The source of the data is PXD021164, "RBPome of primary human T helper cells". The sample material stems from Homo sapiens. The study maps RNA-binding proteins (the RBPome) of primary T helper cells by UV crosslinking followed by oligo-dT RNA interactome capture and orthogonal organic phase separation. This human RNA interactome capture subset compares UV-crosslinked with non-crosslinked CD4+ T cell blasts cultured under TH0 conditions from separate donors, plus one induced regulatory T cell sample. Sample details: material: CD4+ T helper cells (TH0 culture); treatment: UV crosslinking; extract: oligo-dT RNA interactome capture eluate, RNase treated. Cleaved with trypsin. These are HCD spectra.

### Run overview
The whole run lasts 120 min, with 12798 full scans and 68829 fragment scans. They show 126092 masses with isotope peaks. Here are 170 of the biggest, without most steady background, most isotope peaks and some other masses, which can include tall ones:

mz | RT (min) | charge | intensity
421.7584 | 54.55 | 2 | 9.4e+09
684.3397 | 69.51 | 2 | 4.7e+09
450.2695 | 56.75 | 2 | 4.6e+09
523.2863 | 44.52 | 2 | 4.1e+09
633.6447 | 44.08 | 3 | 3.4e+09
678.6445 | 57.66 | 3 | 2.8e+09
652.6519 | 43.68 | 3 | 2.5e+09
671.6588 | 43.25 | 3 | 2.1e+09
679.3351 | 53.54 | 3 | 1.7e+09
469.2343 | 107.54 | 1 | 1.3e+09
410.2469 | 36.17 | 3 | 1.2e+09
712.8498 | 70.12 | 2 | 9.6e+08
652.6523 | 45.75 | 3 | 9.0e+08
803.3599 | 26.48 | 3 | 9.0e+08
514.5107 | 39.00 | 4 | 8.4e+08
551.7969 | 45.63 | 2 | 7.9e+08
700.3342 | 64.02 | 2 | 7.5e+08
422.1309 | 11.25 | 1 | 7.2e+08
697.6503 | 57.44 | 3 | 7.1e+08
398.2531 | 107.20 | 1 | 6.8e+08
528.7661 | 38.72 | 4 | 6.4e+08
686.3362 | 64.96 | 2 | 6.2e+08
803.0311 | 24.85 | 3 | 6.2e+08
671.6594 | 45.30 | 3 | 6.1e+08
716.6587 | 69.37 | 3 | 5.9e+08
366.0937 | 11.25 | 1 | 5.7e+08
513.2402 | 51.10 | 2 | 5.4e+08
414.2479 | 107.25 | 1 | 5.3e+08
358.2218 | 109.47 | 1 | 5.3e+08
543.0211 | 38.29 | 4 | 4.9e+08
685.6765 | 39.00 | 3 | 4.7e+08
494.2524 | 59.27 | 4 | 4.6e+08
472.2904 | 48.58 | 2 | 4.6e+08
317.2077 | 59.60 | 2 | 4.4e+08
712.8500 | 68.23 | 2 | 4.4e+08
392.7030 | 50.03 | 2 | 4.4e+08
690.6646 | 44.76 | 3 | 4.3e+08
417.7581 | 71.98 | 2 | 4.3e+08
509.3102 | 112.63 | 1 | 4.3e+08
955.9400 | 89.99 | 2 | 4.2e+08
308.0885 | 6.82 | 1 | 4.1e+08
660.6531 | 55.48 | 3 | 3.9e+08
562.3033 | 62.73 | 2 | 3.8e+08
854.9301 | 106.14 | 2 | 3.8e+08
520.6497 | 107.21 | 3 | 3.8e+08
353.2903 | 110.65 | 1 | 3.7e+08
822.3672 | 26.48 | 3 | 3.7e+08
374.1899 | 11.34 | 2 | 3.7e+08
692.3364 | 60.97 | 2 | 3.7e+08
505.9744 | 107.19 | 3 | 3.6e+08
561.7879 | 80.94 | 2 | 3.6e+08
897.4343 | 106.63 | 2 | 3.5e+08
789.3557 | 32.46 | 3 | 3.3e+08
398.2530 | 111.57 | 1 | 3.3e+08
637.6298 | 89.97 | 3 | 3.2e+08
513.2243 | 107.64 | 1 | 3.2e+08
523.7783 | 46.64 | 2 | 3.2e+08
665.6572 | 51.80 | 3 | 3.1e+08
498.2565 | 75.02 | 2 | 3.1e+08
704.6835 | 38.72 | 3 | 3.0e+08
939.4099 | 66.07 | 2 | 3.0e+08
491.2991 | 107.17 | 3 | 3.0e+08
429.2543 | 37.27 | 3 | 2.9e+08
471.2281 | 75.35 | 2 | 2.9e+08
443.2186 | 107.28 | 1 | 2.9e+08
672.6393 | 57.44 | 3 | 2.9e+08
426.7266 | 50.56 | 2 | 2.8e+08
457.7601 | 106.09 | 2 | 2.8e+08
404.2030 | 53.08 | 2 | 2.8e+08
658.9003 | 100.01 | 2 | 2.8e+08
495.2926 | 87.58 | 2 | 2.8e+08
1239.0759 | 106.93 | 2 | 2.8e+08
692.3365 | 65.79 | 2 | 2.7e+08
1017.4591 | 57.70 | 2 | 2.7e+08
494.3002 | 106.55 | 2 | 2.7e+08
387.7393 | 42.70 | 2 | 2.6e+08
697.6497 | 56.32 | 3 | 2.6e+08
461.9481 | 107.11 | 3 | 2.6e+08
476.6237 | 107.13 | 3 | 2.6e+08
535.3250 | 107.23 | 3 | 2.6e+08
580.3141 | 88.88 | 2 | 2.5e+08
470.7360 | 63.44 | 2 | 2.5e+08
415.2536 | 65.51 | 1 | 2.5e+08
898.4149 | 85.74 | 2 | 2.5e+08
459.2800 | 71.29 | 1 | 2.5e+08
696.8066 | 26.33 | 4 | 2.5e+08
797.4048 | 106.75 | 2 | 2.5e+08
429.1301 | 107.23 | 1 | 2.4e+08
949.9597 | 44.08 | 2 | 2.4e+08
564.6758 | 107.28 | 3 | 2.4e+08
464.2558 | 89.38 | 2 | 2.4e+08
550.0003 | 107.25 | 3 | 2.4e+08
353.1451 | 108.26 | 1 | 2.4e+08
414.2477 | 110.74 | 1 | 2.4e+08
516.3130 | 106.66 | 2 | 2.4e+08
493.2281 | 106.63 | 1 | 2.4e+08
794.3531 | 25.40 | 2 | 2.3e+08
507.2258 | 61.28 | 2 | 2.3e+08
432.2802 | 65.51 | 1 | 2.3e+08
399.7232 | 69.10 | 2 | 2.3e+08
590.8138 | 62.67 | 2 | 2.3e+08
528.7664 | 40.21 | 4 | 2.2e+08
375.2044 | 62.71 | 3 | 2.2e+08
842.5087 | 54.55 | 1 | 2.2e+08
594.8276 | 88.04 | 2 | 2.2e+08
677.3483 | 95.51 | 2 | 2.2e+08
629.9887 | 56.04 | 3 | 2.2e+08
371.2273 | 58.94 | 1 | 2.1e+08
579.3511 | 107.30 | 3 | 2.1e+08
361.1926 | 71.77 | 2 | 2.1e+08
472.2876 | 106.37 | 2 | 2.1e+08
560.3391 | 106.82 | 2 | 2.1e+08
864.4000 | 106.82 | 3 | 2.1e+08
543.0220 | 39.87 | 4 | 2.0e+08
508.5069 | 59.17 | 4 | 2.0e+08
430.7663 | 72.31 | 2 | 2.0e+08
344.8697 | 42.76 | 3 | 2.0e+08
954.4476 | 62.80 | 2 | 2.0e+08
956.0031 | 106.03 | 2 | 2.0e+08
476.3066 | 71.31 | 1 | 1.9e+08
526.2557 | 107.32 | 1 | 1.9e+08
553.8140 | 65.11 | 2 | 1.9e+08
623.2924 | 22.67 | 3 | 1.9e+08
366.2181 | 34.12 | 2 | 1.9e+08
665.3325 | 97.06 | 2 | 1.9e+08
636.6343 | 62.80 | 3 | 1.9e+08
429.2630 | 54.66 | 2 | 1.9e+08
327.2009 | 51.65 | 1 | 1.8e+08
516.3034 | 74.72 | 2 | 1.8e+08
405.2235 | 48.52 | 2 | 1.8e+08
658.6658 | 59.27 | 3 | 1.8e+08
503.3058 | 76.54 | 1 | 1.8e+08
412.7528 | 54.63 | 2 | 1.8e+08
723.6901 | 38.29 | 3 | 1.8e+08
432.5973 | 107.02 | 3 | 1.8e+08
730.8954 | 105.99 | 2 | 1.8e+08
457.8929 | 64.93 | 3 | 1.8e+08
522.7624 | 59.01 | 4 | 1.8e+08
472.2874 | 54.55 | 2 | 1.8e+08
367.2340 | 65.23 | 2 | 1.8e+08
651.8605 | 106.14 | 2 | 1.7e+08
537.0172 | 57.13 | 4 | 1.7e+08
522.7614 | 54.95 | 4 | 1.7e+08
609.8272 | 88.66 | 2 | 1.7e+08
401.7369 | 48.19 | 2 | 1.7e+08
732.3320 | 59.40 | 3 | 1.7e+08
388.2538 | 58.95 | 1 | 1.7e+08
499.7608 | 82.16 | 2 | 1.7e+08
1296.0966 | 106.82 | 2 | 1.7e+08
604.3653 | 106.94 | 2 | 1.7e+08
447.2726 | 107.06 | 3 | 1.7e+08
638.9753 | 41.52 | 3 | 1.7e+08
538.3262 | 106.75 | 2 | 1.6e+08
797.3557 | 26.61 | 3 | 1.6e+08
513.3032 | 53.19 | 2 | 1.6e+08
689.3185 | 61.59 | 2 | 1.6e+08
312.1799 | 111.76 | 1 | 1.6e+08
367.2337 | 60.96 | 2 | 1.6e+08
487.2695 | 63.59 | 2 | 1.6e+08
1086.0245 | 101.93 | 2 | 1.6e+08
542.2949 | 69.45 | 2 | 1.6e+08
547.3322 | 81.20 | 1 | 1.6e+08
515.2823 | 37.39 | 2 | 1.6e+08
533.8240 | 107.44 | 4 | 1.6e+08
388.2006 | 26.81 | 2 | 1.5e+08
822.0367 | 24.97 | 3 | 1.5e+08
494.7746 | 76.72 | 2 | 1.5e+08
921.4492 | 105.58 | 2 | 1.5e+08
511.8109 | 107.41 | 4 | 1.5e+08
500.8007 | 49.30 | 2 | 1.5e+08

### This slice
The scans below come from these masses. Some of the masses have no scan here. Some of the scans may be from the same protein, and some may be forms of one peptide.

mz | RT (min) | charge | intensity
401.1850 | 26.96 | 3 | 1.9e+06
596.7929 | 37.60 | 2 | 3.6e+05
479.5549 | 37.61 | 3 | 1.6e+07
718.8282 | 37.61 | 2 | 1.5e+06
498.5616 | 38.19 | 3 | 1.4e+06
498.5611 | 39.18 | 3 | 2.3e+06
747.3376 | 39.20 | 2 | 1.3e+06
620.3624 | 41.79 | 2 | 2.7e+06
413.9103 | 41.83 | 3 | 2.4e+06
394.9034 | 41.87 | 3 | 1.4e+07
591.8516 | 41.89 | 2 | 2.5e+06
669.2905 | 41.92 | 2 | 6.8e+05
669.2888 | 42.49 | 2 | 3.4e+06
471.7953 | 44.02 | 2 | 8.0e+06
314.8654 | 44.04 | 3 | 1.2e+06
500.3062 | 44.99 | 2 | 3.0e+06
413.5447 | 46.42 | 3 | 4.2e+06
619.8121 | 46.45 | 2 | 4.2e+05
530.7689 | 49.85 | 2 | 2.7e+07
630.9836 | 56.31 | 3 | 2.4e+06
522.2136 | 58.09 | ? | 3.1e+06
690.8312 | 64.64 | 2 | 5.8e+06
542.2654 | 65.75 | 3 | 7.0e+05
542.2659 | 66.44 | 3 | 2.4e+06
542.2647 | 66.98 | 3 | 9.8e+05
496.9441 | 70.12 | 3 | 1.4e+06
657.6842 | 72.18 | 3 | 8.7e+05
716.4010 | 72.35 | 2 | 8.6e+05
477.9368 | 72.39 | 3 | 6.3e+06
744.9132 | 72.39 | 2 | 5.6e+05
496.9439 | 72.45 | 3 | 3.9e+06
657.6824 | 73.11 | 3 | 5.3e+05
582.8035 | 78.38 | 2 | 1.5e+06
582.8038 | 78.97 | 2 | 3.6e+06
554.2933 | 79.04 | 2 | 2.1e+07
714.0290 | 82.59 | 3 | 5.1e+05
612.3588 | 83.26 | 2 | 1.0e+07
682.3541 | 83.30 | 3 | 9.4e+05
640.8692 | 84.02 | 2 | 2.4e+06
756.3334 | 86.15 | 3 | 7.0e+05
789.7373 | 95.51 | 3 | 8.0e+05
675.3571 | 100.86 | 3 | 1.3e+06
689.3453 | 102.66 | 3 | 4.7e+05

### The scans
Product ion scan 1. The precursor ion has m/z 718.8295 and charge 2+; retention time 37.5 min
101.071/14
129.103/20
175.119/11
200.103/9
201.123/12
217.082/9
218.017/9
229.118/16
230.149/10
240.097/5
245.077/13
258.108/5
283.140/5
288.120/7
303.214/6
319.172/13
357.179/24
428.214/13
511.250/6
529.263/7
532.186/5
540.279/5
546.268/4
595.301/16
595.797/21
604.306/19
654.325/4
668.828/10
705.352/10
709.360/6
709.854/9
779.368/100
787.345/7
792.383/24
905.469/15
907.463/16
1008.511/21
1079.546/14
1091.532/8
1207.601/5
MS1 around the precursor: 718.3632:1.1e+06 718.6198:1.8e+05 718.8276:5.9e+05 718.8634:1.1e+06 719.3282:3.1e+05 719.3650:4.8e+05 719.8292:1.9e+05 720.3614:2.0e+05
Proposed peptide: DETGELSSADEKR
Conf.: 99%
Source protein: Regulator of nonsense transcripts 1 (UPF1, Q92900)
Annotation: 175.12 = y1, 217.08 = a2, 245.08 = b2, 288.12 = ETG internal, 303.21 = y2, 532.19 = b5, 546.27 = y10 2+, 705.35 = y6, 792.38 = y7, 905.47 = y8, 1091.53 = y10
Probably mixed in: VEQATKPSFESGR, 2+, precursor 718.36. Ions: 229.12 = b2, 319.17 = y3, 357.18 = b3, 428.21 = b4, 529.26 = b5, 779.37 = y7, 907.46 = y8, 1008.51 = y9, 1079.55 = y10, 1207.60 = y11

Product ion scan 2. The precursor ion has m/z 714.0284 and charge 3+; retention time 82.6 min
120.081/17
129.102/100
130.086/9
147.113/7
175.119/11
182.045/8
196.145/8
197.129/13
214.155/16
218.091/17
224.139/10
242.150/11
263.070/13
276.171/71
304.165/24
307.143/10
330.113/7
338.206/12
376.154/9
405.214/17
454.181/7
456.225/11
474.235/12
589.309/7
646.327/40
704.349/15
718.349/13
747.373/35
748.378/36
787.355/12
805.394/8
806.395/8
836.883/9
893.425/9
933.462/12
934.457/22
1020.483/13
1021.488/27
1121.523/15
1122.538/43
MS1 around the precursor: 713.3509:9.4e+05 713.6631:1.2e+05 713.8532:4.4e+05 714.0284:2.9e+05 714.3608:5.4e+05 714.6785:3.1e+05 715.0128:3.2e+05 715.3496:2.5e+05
Proposed peptide: QLILVGDH(cam)C(cam)QLGPVVM(ox)C(cam)K
Conf.: 25%
Other contenders: QLILVGD(cam)HC(cam)QLGPVVM(ox)C(cam)K, probability 10%
Source protein: Regulator of nonsense transcripts 1 (UPF1, Q92900), if the peptide is right
Annotation (top candidate): 129.10 = y1-H2O, 130.09 = y1-NH3, 147.11 = y1, 214.16 = a2, 224.14 = b2-H2O, 242.15 = b2, 307.14 = y2, 338.21 = b3-NH3, 454.18 = y3, 787.36 = y13 2+, 806.40 = y7, 836.88 = y14 2+, 893.43 = y15 2+

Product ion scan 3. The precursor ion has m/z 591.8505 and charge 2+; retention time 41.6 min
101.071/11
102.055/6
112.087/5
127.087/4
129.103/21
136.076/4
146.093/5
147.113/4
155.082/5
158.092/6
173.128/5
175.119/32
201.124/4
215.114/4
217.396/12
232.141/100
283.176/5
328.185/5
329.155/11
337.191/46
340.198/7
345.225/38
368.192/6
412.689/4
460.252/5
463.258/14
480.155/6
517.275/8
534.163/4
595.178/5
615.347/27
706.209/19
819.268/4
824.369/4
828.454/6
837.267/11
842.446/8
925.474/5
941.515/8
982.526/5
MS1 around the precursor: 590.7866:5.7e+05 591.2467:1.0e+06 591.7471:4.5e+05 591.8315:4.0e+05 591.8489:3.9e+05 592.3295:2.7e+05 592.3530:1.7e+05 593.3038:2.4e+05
Proposed peptide: KLVNTINPGAR
Conf.: 90%
Source protein: Regulator of nonsense transcripts 1 (UPF1, Q92900)
Annotation: 112.09 = imm. R-NH3, 158.09 = y1-NH3, 175.12 = y1, 842.45 = y8, 941.52 = y9

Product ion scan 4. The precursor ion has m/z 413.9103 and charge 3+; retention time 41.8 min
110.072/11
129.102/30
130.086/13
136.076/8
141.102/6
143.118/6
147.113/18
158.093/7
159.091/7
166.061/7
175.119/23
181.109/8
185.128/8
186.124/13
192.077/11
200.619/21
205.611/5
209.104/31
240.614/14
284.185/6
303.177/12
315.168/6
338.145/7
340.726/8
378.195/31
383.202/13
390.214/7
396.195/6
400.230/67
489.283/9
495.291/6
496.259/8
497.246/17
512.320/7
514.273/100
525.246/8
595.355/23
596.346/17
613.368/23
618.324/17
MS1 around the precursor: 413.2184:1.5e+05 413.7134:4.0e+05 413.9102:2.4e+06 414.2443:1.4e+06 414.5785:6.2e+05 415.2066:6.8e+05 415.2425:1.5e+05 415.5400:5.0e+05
Proposed peptide: (cam)-KLVNTINPGAR
Conf.: 85%
Source protein: Regulator of nonsense transcripts 1 (UPF1, Q92900)
Annotation: 141.10 = b2-H2O 2+, 158.09 = y1-NH3, 175.12 = y1, 186.12 = b1, 200.62 = y4 2+, 303.18 = y3, 315.17 = VNT internal, 383.20 = y4-NH3, 400.23 = y4, 495.29 = b4-NH3, 497.25 = y5-NH3, 512.32 = b4, 514.27 = y5, 595.36 = b5-H2O, 596.35 = b5-NH3, 613.37 = b5

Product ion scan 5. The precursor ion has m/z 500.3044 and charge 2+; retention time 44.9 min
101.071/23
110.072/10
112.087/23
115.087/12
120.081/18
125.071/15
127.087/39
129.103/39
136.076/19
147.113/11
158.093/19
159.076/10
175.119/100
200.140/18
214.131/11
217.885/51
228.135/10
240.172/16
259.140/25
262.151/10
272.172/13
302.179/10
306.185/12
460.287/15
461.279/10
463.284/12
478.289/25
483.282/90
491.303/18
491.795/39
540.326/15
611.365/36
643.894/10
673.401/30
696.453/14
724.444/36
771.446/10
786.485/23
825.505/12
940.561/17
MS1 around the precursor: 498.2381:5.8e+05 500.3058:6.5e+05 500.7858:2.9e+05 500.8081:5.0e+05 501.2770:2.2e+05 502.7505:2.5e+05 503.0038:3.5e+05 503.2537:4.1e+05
Proposed peptide: (cam)-RLNVALTR
Conf.: 90%
Source protein: Regulator of nonsense transcripts 1 (UPF1, Q92900) (or a close relative)
Annotation: 112.09 = imm. R-NH3, 158.09 = y1-NH3, 175.12 = y1, 200.14 = LN-CO internal, 214.13 = b1, 228.14 = LN internal, 259.14 = y2-NH3, 262.15 = b4-NH3 2+, 306.19 = b5 2+, 460.29 = y4, 491.30 = prec-H2O 2+, 491.80 = prec-NH3 2+, 540.33 = b4, 611.37 = b5, 673.40 = y6, 696.45 = a6, 724.44 = b6, 786.49 = y7, 825.51 = b7

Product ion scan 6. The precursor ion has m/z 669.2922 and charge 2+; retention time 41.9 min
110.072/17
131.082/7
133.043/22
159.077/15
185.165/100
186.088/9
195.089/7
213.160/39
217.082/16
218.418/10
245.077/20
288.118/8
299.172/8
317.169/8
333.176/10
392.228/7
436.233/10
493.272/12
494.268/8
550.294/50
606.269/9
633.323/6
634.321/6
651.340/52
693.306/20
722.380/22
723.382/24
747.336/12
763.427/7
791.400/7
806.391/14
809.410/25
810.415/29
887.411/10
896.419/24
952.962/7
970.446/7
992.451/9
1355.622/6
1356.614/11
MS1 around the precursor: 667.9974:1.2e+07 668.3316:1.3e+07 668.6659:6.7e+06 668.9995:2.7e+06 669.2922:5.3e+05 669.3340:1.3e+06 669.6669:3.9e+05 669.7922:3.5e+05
Proposed peptide: DETGELSSADE(cam)K
Conf.: 40%
Source protein: Regulator of nonsense transcripts 1 (UPF1, Q92900), if the peptide is right
Annotation: 217.08 = a2, 245.08 = b2, 333.18 = y2, 606.27 = y5, 693.31 = y6, 806.39 = y7, 992.45 = y9

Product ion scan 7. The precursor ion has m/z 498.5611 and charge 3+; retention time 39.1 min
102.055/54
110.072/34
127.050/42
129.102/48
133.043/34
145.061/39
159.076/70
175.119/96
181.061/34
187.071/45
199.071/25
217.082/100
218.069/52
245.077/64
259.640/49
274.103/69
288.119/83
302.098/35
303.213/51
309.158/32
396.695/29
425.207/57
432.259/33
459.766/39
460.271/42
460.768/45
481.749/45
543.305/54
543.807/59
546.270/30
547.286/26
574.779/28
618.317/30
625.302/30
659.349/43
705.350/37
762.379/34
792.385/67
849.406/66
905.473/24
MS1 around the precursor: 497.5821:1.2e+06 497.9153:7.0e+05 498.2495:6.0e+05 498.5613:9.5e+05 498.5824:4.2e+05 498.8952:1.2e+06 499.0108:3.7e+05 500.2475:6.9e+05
Proposed peptide: none found

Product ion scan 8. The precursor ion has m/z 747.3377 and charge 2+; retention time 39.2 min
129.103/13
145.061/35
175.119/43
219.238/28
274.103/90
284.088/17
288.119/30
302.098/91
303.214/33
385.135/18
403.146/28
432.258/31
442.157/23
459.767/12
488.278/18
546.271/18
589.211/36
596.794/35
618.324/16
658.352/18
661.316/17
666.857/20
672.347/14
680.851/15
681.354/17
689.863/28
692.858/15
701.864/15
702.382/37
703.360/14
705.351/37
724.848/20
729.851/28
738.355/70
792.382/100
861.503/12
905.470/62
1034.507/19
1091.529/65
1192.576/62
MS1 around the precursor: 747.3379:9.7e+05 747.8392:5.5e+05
Against scan 1, this peptide measures about 57.02 Da heavier. Recurring here: scan 1's y1, y2, y6, y7, y8, y10 and y10 2+. Shifted by that mass: scan 1's b2 to 302.10, b5 to 589.21.
Proposed peptide: (cam)-DETGELSSADEKR
Conf.: 70%
Other contenders: D(cam)ETGELSSADEKR, probability 20%
Source protein: Regulator of nonsense transcripts 1 (UPF1, Q92900)
Annotation (top candidate): 145.06 = a1, 175.12 = y1, 274.10 = a2, 284.09 = b2-H2O, 288.12 = ETG internal, 302.10 = b2, 303.21 = y2, 385.14 = b3-H2O, 403.15 = b3, 432.26 = y3, 442.16 = b4-H2O, 546.27 = y10 2+, 589.21 = b5, 596.79 = y11 2+, 618.32 = y5, 661.32 = y12 2+, 705.35 = y6, 792.38 = y7, 905.47 = y8, 1034.51 = y9, 1091.53 = y10, 1192.58 = y11

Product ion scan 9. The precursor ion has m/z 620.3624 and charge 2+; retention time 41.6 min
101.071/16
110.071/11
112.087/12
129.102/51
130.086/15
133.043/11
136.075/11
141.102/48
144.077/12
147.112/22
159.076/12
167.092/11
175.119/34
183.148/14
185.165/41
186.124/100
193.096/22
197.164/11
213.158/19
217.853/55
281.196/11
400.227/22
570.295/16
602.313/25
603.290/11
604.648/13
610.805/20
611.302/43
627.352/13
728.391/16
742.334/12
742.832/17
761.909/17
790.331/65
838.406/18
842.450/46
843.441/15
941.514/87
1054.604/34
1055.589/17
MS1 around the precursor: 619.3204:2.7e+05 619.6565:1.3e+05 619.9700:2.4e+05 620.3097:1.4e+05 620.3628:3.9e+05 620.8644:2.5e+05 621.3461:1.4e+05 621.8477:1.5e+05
Same neutral mass as scan 4, at another charge and at about the same time. Shared peaks include scan 4's b1, y1 and y4.
Proposed peptide: (cam)-KLVNTINPGAR
Conf.: 55%
Other contenders: K(cam)LVNTINPGAR, probability 30%
Source protein: Regulator of nonsense transcripts 1 (UPF1, Q92900)
Annotation (top candidate): 112.09 = imm. R-NH3, 175.12 = y1, 186.12 = b1, 281.20 = b2-H2O, 400.23 = y4, 627.35 = y6, 728.39 = y7, 842.45 = y8, 941.51 = y9, 1054.60 = y10

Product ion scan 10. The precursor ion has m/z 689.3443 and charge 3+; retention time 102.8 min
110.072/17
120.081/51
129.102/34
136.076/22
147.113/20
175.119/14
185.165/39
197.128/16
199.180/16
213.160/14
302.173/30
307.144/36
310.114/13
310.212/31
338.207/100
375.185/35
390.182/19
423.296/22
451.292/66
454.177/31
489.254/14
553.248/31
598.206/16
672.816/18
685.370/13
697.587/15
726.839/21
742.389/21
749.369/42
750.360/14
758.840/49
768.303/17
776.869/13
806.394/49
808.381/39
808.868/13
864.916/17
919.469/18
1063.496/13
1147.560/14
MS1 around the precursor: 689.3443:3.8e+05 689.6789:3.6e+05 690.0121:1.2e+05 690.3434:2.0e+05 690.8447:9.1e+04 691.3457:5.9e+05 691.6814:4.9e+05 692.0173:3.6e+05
Proposed peptide: (pyro)-QLILVGDHC(cam)QLGPVVM(ox)C(cam)K
Conf.: 99%
Source protein: Regulator of nonsense transcripts 1 (UPF1, Q92900)
Annotation: 110.07 = imm. H, 129.10 = y1-H2O, 147.11 = y1, 185.17 = LV-CO internal, 197.13 = a2, 213.16 = LV internal, 307.14 = y2, 310.11 = GDH internal, 310.21 = a3, 338.21 = b3, 375.19 = y6 2+, 390.18 = y3-CH4SO, 423.30 = a4, 451.29 = b4, 454.18 = y3, 553.25 = y4, 672.82 = y11 2+, 685.37 = y6-CH4SO, 726.84 = y13-CH4SO 2+, 742.39 = y7-CH4SO, 749.37 = y6, 758.84 = y13 2+, 806.39 = y7, 808.38 = y14 2+, 864.92 = y15 2+, 919.47 = y8, 1147.56 = b10

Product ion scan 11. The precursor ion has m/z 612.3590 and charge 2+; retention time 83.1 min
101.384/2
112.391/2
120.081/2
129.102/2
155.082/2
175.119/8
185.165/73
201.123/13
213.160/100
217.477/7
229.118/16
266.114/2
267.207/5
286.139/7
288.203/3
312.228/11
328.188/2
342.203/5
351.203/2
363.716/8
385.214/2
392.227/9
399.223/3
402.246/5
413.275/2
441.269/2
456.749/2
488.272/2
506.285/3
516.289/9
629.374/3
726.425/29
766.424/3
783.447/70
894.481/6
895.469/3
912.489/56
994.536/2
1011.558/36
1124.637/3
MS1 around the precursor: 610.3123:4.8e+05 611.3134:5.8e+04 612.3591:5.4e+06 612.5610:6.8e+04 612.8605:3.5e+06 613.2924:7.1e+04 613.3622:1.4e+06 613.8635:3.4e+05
Proposed peptide: VLVEGPLNNLR
Conf.: 99%
Source protein: Regulator of nonsense transcripts 1 (UPF1, Q92900)
Annotation: 155.08 = GP internal, 175.12 = y1, 185.17 = a2, 201.12 = VE-CO internal, 213.16 = b2, 229.12 = VE internal, 286.14 = VEG internal, 288.20 = y2, 312.23 = b3, 342.20 = LVE internal, 363.72 = y6 2+, 392.23 = y7 2+, 399.22 = LVEG internal, 402.25 = y3, 413.28 = a4, 441.27 = b4, 456.75 = y8 2+, 506.29 = y9 2+, 516.29 = y4, 629.37 = y5, 726.43 = y6, 766.42 = y7-NH3, 783.45 = y7, 894.48 = y8-H2O, 895.47 = y8-NH3, 912.49 = y8, 994.54 = y9-NH3, 1011.56 = y9, 1124.64 = y10

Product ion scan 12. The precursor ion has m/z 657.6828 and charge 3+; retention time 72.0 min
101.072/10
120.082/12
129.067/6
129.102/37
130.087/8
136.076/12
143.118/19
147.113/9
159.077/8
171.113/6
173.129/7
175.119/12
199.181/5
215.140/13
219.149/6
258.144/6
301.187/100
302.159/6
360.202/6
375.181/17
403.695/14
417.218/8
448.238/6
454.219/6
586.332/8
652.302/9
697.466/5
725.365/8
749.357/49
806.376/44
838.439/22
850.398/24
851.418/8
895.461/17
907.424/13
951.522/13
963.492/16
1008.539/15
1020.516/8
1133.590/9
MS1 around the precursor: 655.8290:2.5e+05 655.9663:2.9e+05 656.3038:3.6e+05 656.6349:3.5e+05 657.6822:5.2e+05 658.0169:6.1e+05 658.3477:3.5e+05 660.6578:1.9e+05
Proposed peptide: AGAKPD(cam)QIGIITPYEGQR
Conf.: 40%
Other contenders: (cam)-AGAKPDQIGIITPYEGQR, probability 15%; AGAK(cam)PDQIGIITPYEGQR, probability 5%
Source protein: Regulator of nonsense transcripts 1 (UPF1, Q92900), if the peptide is right
Annotation (top candidate): 101.07 = a2, 129.07 = b2, 136.08 = imm. Y, 175.12 = y1, 360.20 = y3, 375.18 = y6 2+, 448.24 = b9 2+, 652.30 = y5, 725.37 = b7, 749.36 = y6, 838.44 = b8, 850.40 = y7, 895.46 = b9, 963.49 = y8, 1008.54 = b10, 1133.59 = y10

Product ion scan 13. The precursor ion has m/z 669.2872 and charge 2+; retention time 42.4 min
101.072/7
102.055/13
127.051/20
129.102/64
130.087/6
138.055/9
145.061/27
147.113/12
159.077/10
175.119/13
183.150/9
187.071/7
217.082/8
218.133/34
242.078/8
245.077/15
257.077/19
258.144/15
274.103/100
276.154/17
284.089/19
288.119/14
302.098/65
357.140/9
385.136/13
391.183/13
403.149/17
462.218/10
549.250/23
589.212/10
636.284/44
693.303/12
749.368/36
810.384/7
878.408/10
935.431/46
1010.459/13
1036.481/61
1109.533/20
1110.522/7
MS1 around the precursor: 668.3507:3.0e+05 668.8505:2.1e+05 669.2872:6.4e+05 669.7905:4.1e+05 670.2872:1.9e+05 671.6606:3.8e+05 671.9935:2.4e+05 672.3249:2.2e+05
Proposed peptide: (cam)-DETGELSSADEK
Conf.: 30%
Other contenders: DE(cam)TGELSSADEK, probability 25%; D(cam)ETGELSSADEK, probability 20%
Source protein: Regulator of nonsense transcripts 1 (UPF1, Q92900), if the peptide is right
Annotation (top candidate): 102.06 = imm. E, 129.10 = y1-H2O, 130.09 = y1-NH3, 145.06 = a1, 147.11 = y1, 159.08 = TG internal, 187.07 = GE internal, 217.08 = DE-CO internal, 245.08 = DE internal, 258.14 = y2-H2O, 274.10 = a2, 276.15 = y2, 284.09 = b2-H2O, 288.12 = ETG internal, 302.10 = b2, 385.14 = b3-H2O, 391.18 = y3, 403.15 = b3, 462.22 = y4, 549.25 = y5, 589.21 = b5, 636.28 = y6, 749.37 = y7, 878.41 = y8, 935.43 = y9, 1036.48 = y10

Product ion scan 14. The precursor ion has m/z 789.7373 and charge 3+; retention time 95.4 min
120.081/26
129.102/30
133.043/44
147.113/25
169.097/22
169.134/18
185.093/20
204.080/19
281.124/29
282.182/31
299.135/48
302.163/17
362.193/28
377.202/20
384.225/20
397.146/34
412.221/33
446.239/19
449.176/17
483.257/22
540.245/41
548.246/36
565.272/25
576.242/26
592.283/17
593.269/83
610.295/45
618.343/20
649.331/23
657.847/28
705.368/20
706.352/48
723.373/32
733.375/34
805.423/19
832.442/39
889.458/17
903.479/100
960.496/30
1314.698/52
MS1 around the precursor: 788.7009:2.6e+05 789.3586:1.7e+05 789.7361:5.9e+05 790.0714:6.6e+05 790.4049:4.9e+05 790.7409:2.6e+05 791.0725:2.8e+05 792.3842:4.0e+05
Proposed peptide: no peptide assigned

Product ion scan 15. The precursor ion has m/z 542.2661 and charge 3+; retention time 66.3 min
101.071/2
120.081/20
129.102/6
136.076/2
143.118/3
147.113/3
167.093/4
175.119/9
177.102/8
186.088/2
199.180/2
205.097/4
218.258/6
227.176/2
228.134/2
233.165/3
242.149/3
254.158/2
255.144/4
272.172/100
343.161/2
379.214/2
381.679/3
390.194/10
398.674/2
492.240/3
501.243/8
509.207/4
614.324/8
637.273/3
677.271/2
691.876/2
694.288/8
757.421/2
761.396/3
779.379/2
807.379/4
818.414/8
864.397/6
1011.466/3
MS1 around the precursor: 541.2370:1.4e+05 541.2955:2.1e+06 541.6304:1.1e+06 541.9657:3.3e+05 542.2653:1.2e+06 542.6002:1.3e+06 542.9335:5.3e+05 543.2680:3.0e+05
Proposed peptide: ANEH(cam)QGIGFLNDPR
Conf.: 50%
Other contenders: ANE(cam)HQGIGFLNDPR, probability 15%; (cam)-ANEHQGIGFLNDPR, probability 10%
Source protein: Regulator of nonsense transcripts 1 (UPF1, Q92900), if the peptide is right
Annotation (top candidate): 101.07 = imm. Q, 120.08 = imm. F, 175.12 = y1, 177.10 = GF-CO internal, 186.09 = b2, 205.10 = GF internal, 228.13 = LN internal, 255.14 = y2-NH3, 272.17 = y2, 343.16 = LND internal, 501.24 = y4, 509.21 = b4, 614.32 = y5, 637.27 = b5, 677.27 = b6-NH3, 694.29 = b6, 761.40 = y6, 779.38 = a7, 807.38 = b7, 818.41 = y7, 864.40 = b8, 1011.47 = b9

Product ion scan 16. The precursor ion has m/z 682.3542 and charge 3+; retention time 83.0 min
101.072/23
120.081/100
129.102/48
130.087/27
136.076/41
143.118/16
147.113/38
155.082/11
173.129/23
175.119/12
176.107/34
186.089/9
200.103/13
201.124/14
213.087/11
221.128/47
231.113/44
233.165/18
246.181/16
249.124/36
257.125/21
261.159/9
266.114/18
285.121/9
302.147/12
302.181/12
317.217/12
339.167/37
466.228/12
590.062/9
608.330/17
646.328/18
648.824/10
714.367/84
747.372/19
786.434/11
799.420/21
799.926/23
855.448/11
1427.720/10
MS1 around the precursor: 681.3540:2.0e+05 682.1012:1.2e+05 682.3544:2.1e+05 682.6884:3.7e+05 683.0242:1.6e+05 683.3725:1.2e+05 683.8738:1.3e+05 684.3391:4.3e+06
Proposed peptide: FTAQGLPDLNH(cam)SQVYAVK
Conf.: 35%
Source protein: Regulator of nonsense transcripts 1 (UPF1, Q92900), if the peptide is right
Annotation: 101.07 = imm. Q, 120.08 = imm. F, 129.10 = y1-H2O, 130.09 = y1-NH3, 136.08 = imm. Y, 147.11 = y1, 186.09 = QG internal, 200.10 = AQ internal, 213.09 = PD internal, 221.13 = a2, 231.11 = b2-H2O, 246.18 = y2, 249.12 = b2, 257.13 = AQG internal, 302.15 = b3-H2O, 317.22 = y3, 608.33 = y10 2+, 714.37 = y12 2+, 799.42 = y14 2+, 799.93 = y14 2+ isotope, 1427.72 = y12

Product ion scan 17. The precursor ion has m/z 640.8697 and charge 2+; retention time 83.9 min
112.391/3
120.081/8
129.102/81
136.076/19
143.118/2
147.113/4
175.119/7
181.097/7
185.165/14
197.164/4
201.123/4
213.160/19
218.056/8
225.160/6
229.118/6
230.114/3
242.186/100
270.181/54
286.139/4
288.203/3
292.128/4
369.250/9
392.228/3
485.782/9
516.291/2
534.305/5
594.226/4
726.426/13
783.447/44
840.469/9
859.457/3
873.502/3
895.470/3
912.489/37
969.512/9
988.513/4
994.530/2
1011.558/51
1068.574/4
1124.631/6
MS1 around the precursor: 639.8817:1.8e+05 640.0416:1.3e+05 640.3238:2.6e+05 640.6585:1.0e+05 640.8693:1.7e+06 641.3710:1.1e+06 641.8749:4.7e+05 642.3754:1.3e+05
Relative to scan 11, the neutral mass is about 57.02 Da heavier. The peaks in common include scan 11's y1, y2, y4, y6, y7, y7 2+, y8 and y9. Moved by the same mass: that scan's b2 to 270.18, b3 to 369.25.
Proposed peptide: (cam)-VLVEGPLNNLR
Conf.: 60%
Source protein: Regulator of nonsense transcripts 1 (UPF1, Q92900), if the peptide is right
Annotation: 129.10 = a1, 175.12 = y1, 185.17 = LV-CO internal, 201.12 = VE-CO internal, 213.16 = LV internal, 229.12 = VE internal, 242.19 = a2, 270.18 = b2, 286.14 = VEG internal, 288.20 = y2, 369.25 = b3, 392.23 = y7 2+, 516.29 = y4, 726.43 = y6, 783.45 = y7, 895.47 = y8-NH3, 912.49 = y8, 994.53 = y9-NH3, 1011.56 = y9

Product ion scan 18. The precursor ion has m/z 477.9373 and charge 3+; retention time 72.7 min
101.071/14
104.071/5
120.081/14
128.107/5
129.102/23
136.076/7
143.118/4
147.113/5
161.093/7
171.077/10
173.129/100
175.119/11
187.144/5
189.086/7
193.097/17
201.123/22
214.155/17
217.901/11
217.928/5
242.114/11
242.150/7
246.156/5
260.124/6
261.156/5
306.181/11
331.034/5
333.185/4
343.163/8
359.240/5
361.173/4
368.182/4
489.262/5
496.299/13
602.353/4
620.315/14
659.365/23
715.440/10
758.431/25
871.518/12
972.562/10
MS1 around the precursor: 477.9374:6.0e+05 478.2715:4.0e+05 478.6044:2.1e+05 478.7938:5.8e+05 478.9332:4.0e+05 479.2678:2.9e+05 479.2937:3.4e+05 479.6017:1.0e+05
Proposed peptide: TVTSATIVYHLAR
Conf.: 99%
Source protein: Regulator of nonsense transcripts 1 (UPF1, Q92900)
Annotation: 136.08 = imm. Y, 161.09 = TS-CO internal, 171.08 = TS-H2O internal, 173.13 = a2, 175.12 = y1, 189.09 = TS internal, 201.12 = b2, 242.11 = TSA-H2O internal, 246.16 = y2, 260.12 = TSA internal, 359.24 = y3, 361.17 = TSAT internal, 496.30 = y4, 659.37 = y5, 758.43 = y6, 871.52 = y7, 972.56 = y8

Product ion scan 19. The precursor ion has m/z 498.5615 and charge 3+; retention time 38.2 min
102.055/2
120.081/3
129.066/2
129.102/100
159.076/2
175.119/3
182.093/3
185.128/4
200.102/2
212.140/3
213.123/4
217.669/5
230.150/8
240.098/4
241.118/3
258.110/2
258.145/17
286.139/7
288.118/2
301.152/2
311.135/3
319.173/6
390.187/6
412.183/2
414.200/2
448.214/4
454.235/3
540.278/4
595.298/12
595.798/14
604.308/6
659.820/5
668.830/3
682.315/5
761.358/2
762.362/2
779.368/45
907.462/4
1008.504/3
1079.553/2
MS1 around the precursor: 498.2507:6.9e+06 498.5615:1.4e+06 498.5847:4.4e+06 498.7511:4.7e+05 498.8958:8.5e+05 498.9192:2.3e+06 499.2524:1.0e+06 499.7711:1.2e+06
Proposed peptide: DETGELSSADE(cam)KR
Conf.: 20%
Other contenders: DETGELSSAD(cam)EKR, probability 15%
Source protein: Regulator of nonsense transcripts 1 (UPF1, Q92900), if the peptide is right
Annotation (top candidate): 102.06 = imm. E, 175.12 = y1, 604.31 = y4, 762.36 = y6

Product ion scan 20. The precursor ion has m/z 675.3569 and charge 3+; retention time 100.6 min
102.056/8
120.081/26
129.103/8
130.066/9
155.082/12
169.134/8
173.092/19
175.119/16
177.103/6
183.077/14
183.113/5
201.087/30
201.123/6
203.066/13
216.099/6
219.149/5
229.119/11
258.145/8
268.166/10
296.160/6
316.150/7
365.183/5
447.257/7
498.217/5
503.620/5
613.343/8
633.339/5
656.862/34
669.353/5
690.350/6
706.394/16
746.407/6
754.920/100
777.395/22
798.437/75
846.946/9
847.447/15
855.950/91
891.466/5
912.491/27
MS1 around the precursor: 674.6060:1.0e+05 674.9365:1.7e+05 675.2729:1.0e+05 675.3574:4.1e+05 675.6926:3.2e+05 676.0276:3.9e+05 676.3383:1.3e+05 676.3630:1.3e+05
Proposed peptide: EAIDSPVSFLALHNQIRN
Conf.: 90%
Source protein: Regulator of nonsense transcripts 1 (UPF1, Q92900)
Annotation: 102.06 = a1, 120.08 = imm. F, 173.09 = a2, 183.08 = b2-H2O, 201.09 = b2, 201.12 = ID-CO internal, 203.07 = DS internal, 229.12 = ID internal, 296.16 = b3-H2O, 316.15 = IDS internal, 447.26 = VSFL internal, 498.22 = b5-H2O, 613.34 = y10 2+, 656.86 = y11 2+, 669.35 = prec-H2O 3+, 706.39 = y12 2+, 746.41 = y13-NH3 2+, 754.92 = y13 2+, 798.44 = y14 2+, 846.95 = y15-H2O 2+, 847.45 = y15-H2O 2+ isotope, 855.95 = y15 2+, 912.49 = y16 2+

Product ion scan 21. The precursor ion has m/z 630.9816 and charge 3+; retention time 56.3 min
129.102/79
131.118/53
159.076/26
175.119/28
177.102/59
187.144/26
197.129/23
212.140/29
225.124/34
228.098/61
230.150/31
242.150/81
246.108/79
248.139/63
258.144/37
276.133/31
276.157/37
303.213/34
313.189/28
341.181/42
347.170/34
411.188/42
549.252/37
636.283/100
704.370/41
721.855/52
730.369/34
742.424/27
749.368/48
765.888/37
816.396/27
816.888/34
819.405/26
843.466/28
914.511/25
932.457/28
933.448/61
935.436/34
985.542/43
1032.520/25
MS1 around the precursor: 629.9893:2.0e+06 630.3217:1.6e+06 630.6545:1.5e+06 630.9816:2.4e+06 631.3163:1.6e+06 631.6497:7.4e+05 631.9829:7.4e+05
Proposed peptide: LQQLKDETGELSSADEK
Conf.: 90%
Source protein: Regulator of nonsense transcripts 1 (UPF1, Q92900)
Annotation: 129.10 = y1-H2O, 225.12 = b2-NH3, 228.10 = SSA-H2O internal, 242.15 = b2, 246.11 = SSA internal, 258.14 = y2-H2O, 276.16 = y2, 549.25 = y5, 636.28 = y6, 749.37 = y7, 816.40 = y15-H2O 2+, 816.89 = y15-NH3 2+, 935.44 = y9

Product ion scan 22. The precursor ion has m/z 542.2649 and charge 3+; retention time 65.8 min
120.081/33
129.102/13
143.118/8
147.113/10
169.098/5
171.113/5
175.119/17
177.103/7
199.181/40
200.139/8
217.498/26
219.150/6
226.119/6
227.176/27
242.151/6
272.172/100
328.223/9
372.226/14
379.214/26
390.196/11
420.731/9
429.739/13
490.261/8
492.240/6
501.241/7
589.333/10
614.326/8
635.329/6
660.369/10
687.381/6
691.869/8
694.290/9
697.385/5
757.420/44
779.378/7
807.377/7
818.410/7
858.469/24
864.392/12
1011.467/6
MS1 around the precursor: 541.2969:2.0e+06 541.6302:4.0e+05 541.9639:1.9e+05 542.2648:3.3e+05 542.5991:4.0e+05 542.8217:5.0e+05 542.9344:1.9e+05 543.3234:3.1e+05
Proposed peptide: ANEH(cam)QGIGFLNDPR
Conf.: 40%
Other contenders: (cam)-ANEHQGIGFLNDPR, probability 20%; ANE(cam)HQGIGFLNDPR, probability 15%
Source protein: Regulator of nonsense transcripts 1 (UPF1, Q92900), if the peptide is right
Annotation (top candidate): 120.08 = imm. F, 175.12 = y1, 272.17 = y2, 501.24 = y4, 614.33 = y5, 694.29 = b6, 779.38 = a7, 807.38 = b7, 818.41 = y7, 864.39 = b8, 1011.47 = b9

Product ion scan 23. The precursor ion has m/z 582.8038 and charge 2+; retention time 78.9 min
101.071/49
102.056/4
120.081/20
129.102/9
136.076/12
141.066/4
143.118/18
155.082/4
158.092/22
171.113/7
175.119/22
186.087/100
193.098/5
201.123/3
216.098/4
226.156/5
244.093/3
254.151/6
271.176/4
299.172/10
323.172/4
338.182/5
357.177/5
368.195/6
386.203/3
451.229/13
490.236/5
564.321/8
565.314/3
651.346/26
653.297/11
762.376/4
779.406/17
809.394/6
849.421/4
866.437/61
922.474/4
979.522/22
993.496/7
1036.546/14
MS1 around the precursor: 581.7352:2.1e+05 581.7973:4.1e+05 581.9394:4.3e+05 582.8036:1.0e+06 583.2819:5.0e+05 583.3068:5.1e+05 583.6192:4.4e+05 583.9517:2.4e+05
Proposed peptide: (cam)-AGLSQSLFER
Conf.: 85%
Source protein: Regulator of nonsense transcripts 1 (UPF1, Q92900)
Annotation: 101.07 = a1, 102.06 = imm. E, 120.08 = imm. F, 143.12 = GL-CO internal, 158.09 = a2, 171.11 = GL internal, 175.12 = y1, 186.09 = b2, 201.12 = LS internal, 216.10 = SQ internal, 271.18 = a3, 299.17 = b3, 368.20 = b4-H2O, 386.20 = b4, 451.23 = y3, 651.35 = y5, 762.38 = y6-NH3, 779.41 = y6, 866.44 = y7, 979.52 = y8, 1036.55 = y9

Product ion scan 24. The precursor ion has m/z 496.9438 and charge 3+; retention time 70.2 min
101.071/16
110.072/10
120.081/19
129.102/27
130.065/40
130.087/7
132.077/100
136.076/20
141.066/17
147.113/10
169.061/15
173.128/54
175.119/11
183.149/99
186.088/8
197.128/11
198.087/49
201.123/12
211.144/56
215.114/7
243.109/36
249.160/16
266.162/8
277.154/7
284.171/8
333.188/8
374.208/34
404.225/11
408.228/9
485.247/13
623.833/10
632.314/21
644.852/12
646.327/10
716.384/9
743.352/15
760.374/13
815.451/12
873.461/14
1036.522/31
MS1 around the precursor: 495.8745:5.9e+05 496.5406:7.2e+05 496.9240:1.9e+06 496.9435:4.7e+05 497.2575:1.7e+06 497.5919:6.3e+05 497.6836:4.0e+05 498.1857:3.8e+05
Proposed peptide: TVTSATIVYH(cam)LAR
Conf.: 35%
Source protein: Regulator of nonsense transcripts 1 (UPF1, Q92900), if the peptide is right
Annotation: 110.07 = imm. H, 136.08 = imm. Y, 173.13 = a2, 175.12 = y1, 201.12 = b2, 408.23 = y6 2+, 644.85 = y11 2+, 716.38 = y5, 815.45 = y6

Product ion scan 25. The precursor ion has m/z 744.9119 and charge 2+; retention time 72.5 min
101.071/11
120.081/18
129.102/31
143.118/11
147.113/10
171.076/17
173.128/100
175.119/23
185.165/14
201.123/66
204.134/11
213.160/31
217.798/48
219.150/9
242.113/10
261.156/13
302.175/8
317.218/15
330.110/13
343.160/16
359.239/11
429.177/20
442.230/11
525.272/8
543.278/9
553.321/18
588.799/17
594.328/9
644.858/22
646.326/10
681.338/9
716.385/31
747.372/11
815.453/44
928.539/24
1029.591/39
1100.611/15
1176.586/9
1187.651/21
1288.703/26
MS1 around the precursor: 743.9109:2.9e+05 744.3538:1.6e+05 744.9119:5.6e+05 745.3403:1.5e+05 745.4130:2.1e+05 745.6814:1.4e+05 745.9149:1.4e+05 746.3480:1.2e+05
Relative to scan 18, this peptide measures about 57.02 Da heavier. Shared peaks include that scan's b2, y1 and y3. Shifted by that mass: scan 18's y4 to 553.32, y5 to 716.39, y6 to 815.45, y7 to 928.54, y8 to 1029.59.
Proposed peptide: TVTSATIVYH(cam)LAR
Conf.: 90%
Source protein: Regulator of nonsense transcripts 1 (UPF1, Q92900)
Annotation: 173.13 = a2, 175.12 = y1, 185.17 = IV-CO internal, 201.12 = b2, 213.16 = IV internal, 302.18 = b3, 359.24 = y3, 442.23 = b5-H2O, 543.28 = b6-H2O, 553.32 = y4, 594.33 = y10 2+, 644.86 = y11 2+, 716.39 = y5, 815.45 = y6, 928.54 = y7, 1029.59 = y8, 1100.61 = y9, 1187.65 = y10, 1288.70 = y11

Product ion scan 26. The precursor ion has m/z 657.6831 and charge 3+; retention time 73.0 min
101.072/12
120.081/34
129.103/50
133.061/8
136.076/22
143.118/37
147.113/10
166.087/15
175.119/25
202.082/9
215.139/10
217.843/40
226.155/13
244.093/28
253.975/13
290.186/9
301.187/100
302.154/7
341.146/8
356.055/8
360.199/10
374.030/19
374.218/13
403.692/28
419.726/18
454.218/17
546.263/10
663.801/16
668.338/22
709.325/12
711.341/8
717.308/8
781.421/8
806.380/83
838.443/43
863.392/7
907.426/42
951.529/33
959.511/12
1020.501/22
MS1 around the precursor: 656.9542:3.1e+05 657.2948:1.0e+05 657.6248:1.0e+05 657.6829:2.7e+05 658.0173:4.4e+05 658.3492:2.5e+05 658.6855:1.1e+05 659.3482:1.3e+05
Proposed peptide: AGAKPDQIGIITPYE(cam)GQR
Conf.: 75%
Source protein: Regulator of nonsense transcripts 1 (UPF1, Q92900), if the peptide is right
Annotation: 101.07 = a2, 136.08 = imm. Y, 175.12 = y1, 215.14 = IT internal, 226.16 = KP internal, 244.09 = DQ internal, 341.15 = PDQ internal, 360.20 = y3, 403.69 = y6 2+, 419.73 = b9 2+, 454.22 = y7 2+, 546.26 = y4, 668.34 = b7, 709.33 = y5, 781.42 = b8, 806.38 = y6, 838.44 = b9, 907.43 = y7, 951.53 = b10

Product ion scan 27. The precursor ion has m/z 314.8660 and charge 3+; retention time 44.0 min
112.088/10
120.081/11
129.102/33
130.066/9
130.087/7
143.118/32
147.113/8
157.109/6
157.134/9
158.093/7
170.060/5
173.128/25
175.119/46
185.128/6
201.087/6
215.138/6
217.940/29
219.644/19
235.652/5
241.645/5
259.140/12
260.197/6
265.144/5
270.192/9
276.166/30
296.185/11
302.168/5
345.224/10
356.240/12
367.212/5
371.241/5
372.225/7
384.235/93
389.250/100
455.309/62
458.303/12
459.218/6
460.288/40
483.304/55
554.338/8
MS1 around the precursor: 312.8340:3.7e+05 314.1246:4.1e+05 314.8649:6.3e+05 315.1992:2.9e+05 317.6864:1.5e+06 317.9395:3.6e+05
Compared with scan 5, the neutral mass is about 57.02 Da lighter. The peaks in common include scan 5's y1 and y4. Moved by the same mass: that scan's b4 to 483.30, b5 to 554.34.
Proposed peptide: RLNVALTR
Conf.: 95%
Other contenders: RLNVAITR, probability 5%
Source protein: Regulator of nonsense transcripts 1 (UPF1, Q92900) (or a close relative)
Annotation (top candidate): 112.09 = imm. R-NH3, 157.11 = y1-H2O, 157.13 = AL-CO internal, 158.09 = y1-NH3, 175.12 = y1, 185.13 = AL internal, 215.14 = LT internal, 259.14 = y2-NH3, 270.19 = b2, 276.17 = y2, 356.24 = a3, 367.21 = b3-NH3, 371.24 = y3-H2O, 372.23 = y3-NH3, 384.24 = b3, 389.25 = y3, 455.31 = a4, 460.29 = y4, 483.30 = b4, 554.34 = b5

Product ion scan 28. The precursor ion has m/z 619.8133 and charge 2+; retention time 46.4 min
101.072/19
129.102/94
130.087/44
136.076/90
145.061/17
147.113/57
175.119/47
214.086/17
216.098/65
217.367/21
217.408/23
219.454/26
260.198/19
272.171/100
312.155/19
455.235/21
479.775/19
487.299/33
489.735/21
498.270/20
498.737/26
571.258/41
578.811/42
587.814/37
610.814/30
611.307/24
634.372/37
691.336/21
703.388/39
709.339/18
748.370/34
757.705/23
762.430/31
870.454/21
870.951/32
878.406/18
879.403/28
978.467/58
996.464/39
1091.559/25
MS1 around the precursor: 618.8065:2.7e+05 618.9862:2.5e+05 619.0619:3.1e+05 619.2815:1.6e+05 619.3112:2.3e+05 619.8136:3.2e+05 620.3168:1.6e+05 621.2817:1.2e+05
Proposed peptide: ESLM(ox)QFSKPR
Conf.: 99%
Source protein: Regulator of nonsense transcripts 1 (UPF1, Q92900)
Annotation: 101.07 = imm. Q, 175.12 = y1, 272.17 = y2, 312.16 = b3-H2O, 455.24 = y7 2+, 487.30 = y4, 587.81 = prec-CH4SO 2+, 610.81 = prec-H2O 2+, 611.31 = prec-NH3 2+, 634.37 = y5, 762.43 = y6, 1091.56 = y9-H2O

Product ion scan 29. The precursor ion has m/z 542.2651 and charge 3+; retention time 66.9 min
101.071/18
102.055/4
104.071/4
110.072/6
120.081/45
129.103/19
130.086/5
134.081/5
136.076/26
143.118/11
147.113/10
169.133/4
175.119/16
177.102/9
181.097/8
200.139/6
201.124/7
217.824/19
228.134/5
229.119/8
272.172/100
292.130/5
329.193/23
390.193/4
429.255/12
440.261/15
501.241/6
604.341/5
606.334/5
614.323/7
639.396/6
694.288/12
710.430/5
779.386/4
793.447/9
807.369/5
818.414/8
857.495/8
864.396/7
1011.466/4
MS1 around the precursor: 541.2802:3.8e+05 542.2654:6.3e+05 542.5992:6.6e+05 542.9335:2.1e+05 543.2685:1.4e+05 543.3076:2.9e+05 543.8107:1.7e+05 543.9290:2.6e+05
Proposed peptide: ANEH(cam)QGIGFLNDPR
Conf.: 40%
Other contenders: (cam)-ANEHQGIGFLNDPR, probability 20%; ANE(cam)HQGIGFLNDPR, probability 15%
Source protein: Regulator of nonsense transcripts 1 (UPF1, Q92900), if the peptide is right
Annotation (top candidate): 101.07 = imm. Q, 102.06 = imm. E, 110.07 = imm. H, 120.08 = imm. F, 175.12 = y1, 200.14 = LN-CO internal, 228.13 = LN internal, 272.17 = y2, 501.24 = y4, 614.32 = y5, 694.29 = b6, 807.37 = b7, 818.41 = y7, 864.40 = b8, 1011.47 = b9

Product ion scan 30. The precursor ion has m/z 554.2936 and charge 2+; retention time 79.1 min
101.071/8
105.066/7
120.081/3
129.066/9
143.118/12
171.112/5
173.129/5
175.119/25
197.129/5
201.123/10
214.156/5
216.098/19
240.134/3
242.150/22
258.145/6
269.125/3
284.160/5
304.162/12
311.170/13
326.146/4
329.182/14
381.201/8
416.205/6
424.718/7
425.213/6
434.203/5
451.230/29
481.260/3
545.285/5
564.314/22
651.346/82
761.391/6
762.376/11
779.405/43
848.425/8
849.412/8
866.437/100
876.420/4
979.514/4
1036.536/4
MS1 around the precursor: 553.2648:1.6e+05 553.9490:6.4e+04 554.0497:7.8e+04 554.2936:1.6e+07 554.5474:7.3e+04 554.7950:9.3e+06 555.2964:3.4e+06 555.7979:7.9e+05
Relative to scan 23, this peptide measures about 57.02 Da lighter. Shared peaks include scan 23's y1, y3, y5, y6, y7, y8 and y9. Shifted by that mass: that scan's b2 to 129.07, b3 to 242.15, b4 to 329.18.
Proposed peptide: AGLSQSLFER
Conf.: 99%
Source protein: Regulator of nonsense transcripts 1 (UPF1, Q92900)
Annotation: 101.07 = a2, 120.08 = imm. F, 129.07 = b2, 143.12 = GL-CO internal, 171.11 = GL internal, 173.13 = LS-CO internal, 175.12 = y1, 201.12 = LS internal, 214.16 = a3, 216.10 = SQ internal, 240.13 = GLS-H2O internal, 242.15 = b3, 258.15 = GLS internal, 304.16 = y2, 311.17 = b4-H2O, 329.18 = b4, 381.20 = y6-H2O 2+, 424.72 = y7-H2O 2+, 425.21 = y7-NH3 2+, 434.20 = y3-NH3, 451.23 = y3, 481.26 = y8-H2O 2+, 545.29 = prec-H2O 2+, 564.31 = y4, 651.35 = y5, 761.39 = y6-H2O, 762.38 = y6-NH3, 779.41 = y6, 848.43 = y7-H2O, 849.41 = y7-NH3, 866.44 = y7, 979.51 = y8, 1036.54 = y9

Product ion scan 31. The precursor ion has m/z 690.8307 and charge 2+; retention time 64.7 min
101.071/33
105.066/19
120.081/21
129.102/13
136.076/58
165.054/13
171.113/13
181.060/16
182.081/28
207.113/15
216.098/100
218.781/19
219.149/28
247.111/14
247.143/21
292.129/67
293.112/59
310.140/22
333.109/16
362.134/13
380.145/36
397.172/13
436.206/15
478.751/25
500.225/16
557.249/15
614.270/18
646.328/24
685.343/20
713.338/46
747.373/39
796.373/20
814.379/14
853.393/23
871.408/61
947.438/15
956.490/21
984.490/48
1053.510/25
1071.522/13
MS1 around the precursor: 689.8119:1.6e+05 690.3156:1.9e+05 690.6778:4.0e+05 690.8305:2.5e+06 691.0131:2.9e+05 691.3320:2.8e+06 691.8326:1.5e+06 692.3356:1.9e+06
Proposed peptide: AYQHGGVTGLSQY
Conf.: 99%
Source protein: Regulator of nonsense transcripts 1 (UPF1, Q92900)
Annotation: 101.07 = imm. Q, 136.08 = imm. Y, 171.11 = GL internal, 182.08 = y1, 207.11 = a2, 216.10 = SQ internal, 292.13 = y2-H2O, 293.11 = y2-NH3, 310.14 = y2, 380.15 = y3-NH3, 397.17 = y3, 436.21 = b9 2+, 500.23 = b4, 557.25 = b5, 614.27 = b6, 685.34 = a7, 713.34 = b7, 796.37 = b8-H2O, 814.38 = b8, 853.39 = b9-H2O, 871.41 = b9, 956.49 = a10, 984.49 = b10, 1053.51 = b11-H2O, 1071.52 = b11

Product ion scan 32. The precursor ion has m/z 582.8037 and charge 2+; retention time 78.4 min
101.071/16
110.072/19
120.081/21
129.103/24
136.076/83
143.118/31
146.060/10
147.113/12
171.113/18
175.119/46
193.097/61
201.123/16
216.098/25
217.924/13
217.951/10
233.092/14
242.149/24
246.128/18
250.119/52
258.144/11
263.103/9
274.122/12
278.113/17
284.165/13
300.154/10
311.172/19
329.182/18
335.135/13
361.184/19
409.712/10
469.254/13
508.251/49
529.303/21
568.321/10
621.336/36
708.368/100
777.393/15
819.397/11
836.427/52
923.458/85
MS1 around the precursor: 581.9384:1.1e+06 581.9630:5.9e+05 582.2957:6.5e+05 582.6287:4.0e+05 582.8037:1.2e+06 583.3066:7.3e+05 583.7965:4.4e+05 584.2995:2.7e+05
Relative to scan 30, the neutral mass is about 57.02 Da heavier. Recurring here: scan 30's b3, b4 and y1. Shifted by that mass: that scan's y2 to 361.18, y3 to 508.25, y4 to 621.34, y5 to 708.37, y6 to 836.43.
Proposed peptide: AGLSQSLFE(cam)R
Conf.: 90%
Source protein: Regulator of nonsense transcripts 1 (UPF1, Q92900)
Annotation: 101.07 = a2, 120.08 = imm. F, 143.12 = GL-CO internal, 171.11 = GL internal, 175.12 = y1, 201.12 = LS internal, 216.10 = SQ internal, 242.15 = b3, 258.14 = GLS internal, 311.17 = b4-H2O, 329.18 = b4, 361.18 = y2, 409.71 = y6-H2O 2+, 508.25 = y3, 621.34 = y4, 708.37 = y5, 819.40 = y6-NH3, 836.43 = y6, 923.46 = y7

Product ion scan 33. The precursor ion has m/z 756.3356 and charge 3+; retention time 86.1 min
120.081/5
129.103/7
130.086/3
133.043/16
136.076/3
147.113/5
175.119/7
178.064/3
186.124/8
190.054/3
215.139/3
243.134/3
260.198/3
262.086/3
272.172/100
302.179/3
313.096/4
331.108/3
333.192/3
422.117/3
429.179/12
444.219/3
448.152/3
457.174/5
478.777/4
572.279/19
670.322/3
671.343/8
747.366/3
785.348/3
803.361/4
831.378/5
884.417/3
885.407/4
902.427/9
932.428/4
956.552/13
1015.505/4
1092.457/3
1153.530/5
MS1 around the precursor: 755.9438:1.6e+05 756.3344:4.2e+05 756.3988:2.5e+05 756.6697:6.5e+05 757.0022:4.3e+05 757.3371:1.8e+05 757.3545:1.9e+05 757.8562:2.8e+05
Proposed peptide: ELLM(ox)NADVIC(cam)C(cam)TC(cam)VGAGDPR
Conf.: 99%
Source protein: Regulator of nonsense transcripts 1 (UPF1, Q92900)
Annotation: 133.04 = imm. C(cam), 175.12 = y1, 215.14 = a2, 243.13 = b2, 262.09 = M(ox)N internal, 272.17 = y2, 422.12 = C(cam)C(cam)T internal, 444.22 = y4, 448.15 = M(ox)NAD internal, 572.28 = y6, 670.32 = b6-H2O, 671.34 = y7, 785.35 = b7-H2O, 803.36 = b7, 831.38 = y8, 884.42 = b8-H2O, 885.41 = b8-NH3, 902.43 = b8, 932.43 = y9, 1015.51 = b9, 1092.46 = y10

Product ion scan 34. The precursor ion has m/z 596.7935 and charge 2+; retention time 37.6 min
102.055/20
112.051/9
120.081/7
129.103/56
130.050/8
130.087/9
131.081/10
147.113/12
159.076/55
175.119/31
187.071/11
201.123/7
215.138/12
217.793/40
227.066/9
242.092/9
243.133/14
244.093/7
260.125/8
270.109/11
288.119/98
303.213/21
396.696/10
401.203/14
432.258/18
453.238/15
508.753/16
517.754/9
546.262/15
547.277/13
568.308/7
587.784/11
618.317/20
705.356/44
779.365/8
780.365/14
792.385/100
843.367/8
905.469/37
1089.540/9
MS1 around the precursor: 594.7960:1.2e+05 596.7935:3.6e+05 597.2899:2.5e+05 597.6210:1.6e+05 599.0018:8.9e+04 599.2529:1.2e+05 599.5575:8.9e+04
Against scan 1, the neutral mass is about 244.07 Da lighter. The two peak together, so the shorter may have broken off the longer in the ion source. Recurring here: scan 1's y1, y2, y6, y7 and y8. Moved by the same mass: that scan's b5 to 288.12 (b3 here).
Proposed peptide: TGELSSADEKR
Conf.: 99%
Source protein: Regulator of nonsense transcripts 1 (UPF1, Q92900)
Annotation: 102.06 = imm. E, 131.08 = a2, 159.08 = b2, 175.12 = y1, 187.07 = GE internal, 201.12 = LS internal, 215.14 = EL-CO internal, 243.13 = EL internal, 260.13 = a3, 270.11 = b3-H2O, 288.12 = b3, 303.21 = y2, 396.70 = y7 2+, 401.20 = b4, 432.26 = y3, 453.24 = y8 2+, 508.75 = y9-H2O 2+, 517.75 = y9 2+, 587.78 = prec-H2O 2+, 618.32 = y5, 705.36 = y6, 792.39 = y7, 905.47 = y8

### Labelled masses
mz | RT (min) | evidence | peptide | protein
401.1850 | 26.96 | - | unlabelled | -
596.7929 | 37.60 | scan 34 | TGELSSADEKR | UPF1
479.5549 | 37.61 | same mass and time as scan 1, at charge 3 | DETGELSSADEKR | UPF1
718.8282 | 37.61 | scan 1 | DETGELSSADEKR | UPF1
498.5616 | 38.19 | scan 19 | DETGELSSADE(cam)KR (only a guess) | UPF1, if the peptide is right
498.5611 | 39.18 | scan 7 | unlabelled | -
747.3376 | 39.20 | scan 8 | (cam)-DETGELSSADEKR (site uncertain) | UPF1
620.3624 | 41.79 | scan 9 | (cam)-KLVNTINPGAR (site uncertain) | UPF1
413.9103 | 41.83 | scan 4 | (cam)-KLVNTINPGAR | UPF1
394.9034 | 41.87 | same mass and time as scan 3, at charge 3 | KLVNTINPGAR | UPF1
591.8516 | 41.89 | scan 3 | KLVNTINPGAR | UPF1
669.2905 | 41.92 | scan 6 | DETGELSSADE(cam)K (only a guess) | UPF1, if the peptide is right
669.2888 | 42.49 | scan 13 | (cam)-DETGELSSADEK (only a guess) | UPF1, if the peptide is right
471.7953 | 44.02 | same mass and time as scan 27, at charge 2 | RLNVALTR | UPF1 (or a close relative)
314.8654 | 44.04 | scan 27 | RLNVALTR | UPF1 (or a close relative)
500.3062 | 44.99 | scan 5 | (cam)-RLNVALTR | UPF1 (or a close relative)
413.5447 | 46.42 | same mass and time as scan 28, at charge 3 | ESLM(ox)QFSKPR | UPF1
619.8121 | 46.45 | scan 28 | ESLM(ox)QFSKPR | UPF1
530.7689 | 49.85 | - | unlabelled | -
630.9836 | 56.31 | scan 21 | LQQLKDETGELSSADEK | UPF1
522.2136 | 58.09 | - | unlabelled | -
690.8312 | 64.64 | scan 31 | AYQHGGVTGLSQY | UPF1
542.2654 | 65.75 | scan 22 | ANEH(cam)QGIGFLNDPR (only a guess) | UPF1, if the peptide is right
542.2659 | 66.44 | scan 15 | ANEH(cam)QGIGFLNDPR (only a guess) | UPF1, if the peptide is right
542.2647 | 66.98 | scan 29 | ANEH(cam)QGIGFLNDPR (only a guess) | UPF1, if the peptide is right
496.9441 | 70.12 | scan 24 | TVTSATIVYH(cam)LAR (only a guess) | UPF1, if the peptide is right
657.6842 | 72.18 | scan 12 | AGAKPD(cam)QIGIITPYEGQR (only a guess) | UPF1, if the peptide is right
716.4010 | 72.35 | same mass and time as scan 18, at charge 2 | TVTSATIVYHLAR | UPF1
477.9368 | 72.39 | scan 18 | TVTSATIVYHLAR | UPF1
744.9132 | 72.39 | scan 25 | TVTSATIVYH(cam)LAR | UPF1
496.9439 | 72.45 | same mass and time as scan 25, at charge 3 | TVTSATIVYH(cam)LAR | UPF1
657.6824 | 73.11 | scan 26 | AGAKPDQIGIITPYE(cam)GQR (uncertain) | UPF1, if the peptide is right
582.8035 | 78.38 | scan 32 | AGLSQSLFE(cam)R | UPF1
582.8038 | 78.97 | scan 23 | (cam)-AGLSQSLFER | UPF1
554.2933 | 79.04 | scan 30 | AGLSQSLFER | UPF1
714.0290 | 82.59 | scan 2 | QLILVGDH(cam)C(cam)QLGPVVM(ox)C(cam)K (only a guess) | UPF1, if the peptide is right
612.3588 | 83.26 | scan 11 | VLVEGPLNNLR | UPF1
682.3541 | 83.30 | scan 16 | FTAQGLPDLNH(cam)SQVYAVK (only a guess) | UPF1, if the peptide is right
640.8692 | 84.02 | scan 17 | (cam)-VLVEGPLNNLR (uncertain) | UPF1, if the peptide is right
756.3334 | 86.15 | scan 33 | ELLM(ox)NADVIC(cam)C(cam)TC(cam)VGAGDPR | UPF1
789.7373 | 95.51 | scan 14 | unlabelled | -
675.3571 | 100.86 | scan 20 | EAIDSPVSFLALHNQIRN | UPF1
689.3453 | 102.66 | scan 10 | (pyro)-QLILVGDHC(cam)QLGPVVM(ox)C(cam)K | UPF1

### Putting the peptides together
- Scans 1, 3, 4, 5, 8, 9, 10, 11, 18, 20, 21, 23, 25, 27, 28, 30, 31, 32, 33 and 34: 13 peptides of Regulator of nonsense transcripts 1 (UPF1, Q92900). These scans cover residues 510-522, 561-578, 588-605, 616-635, 667-684, 689-698, 869-876, 908-939 and 1117-1129 of its 1129 residues. 1 of the peptides could also come from a close relative. Scans 2, 6, 12, 13, 15, 16, 17, 19, 22, 24, 26 and 29 may belong here too.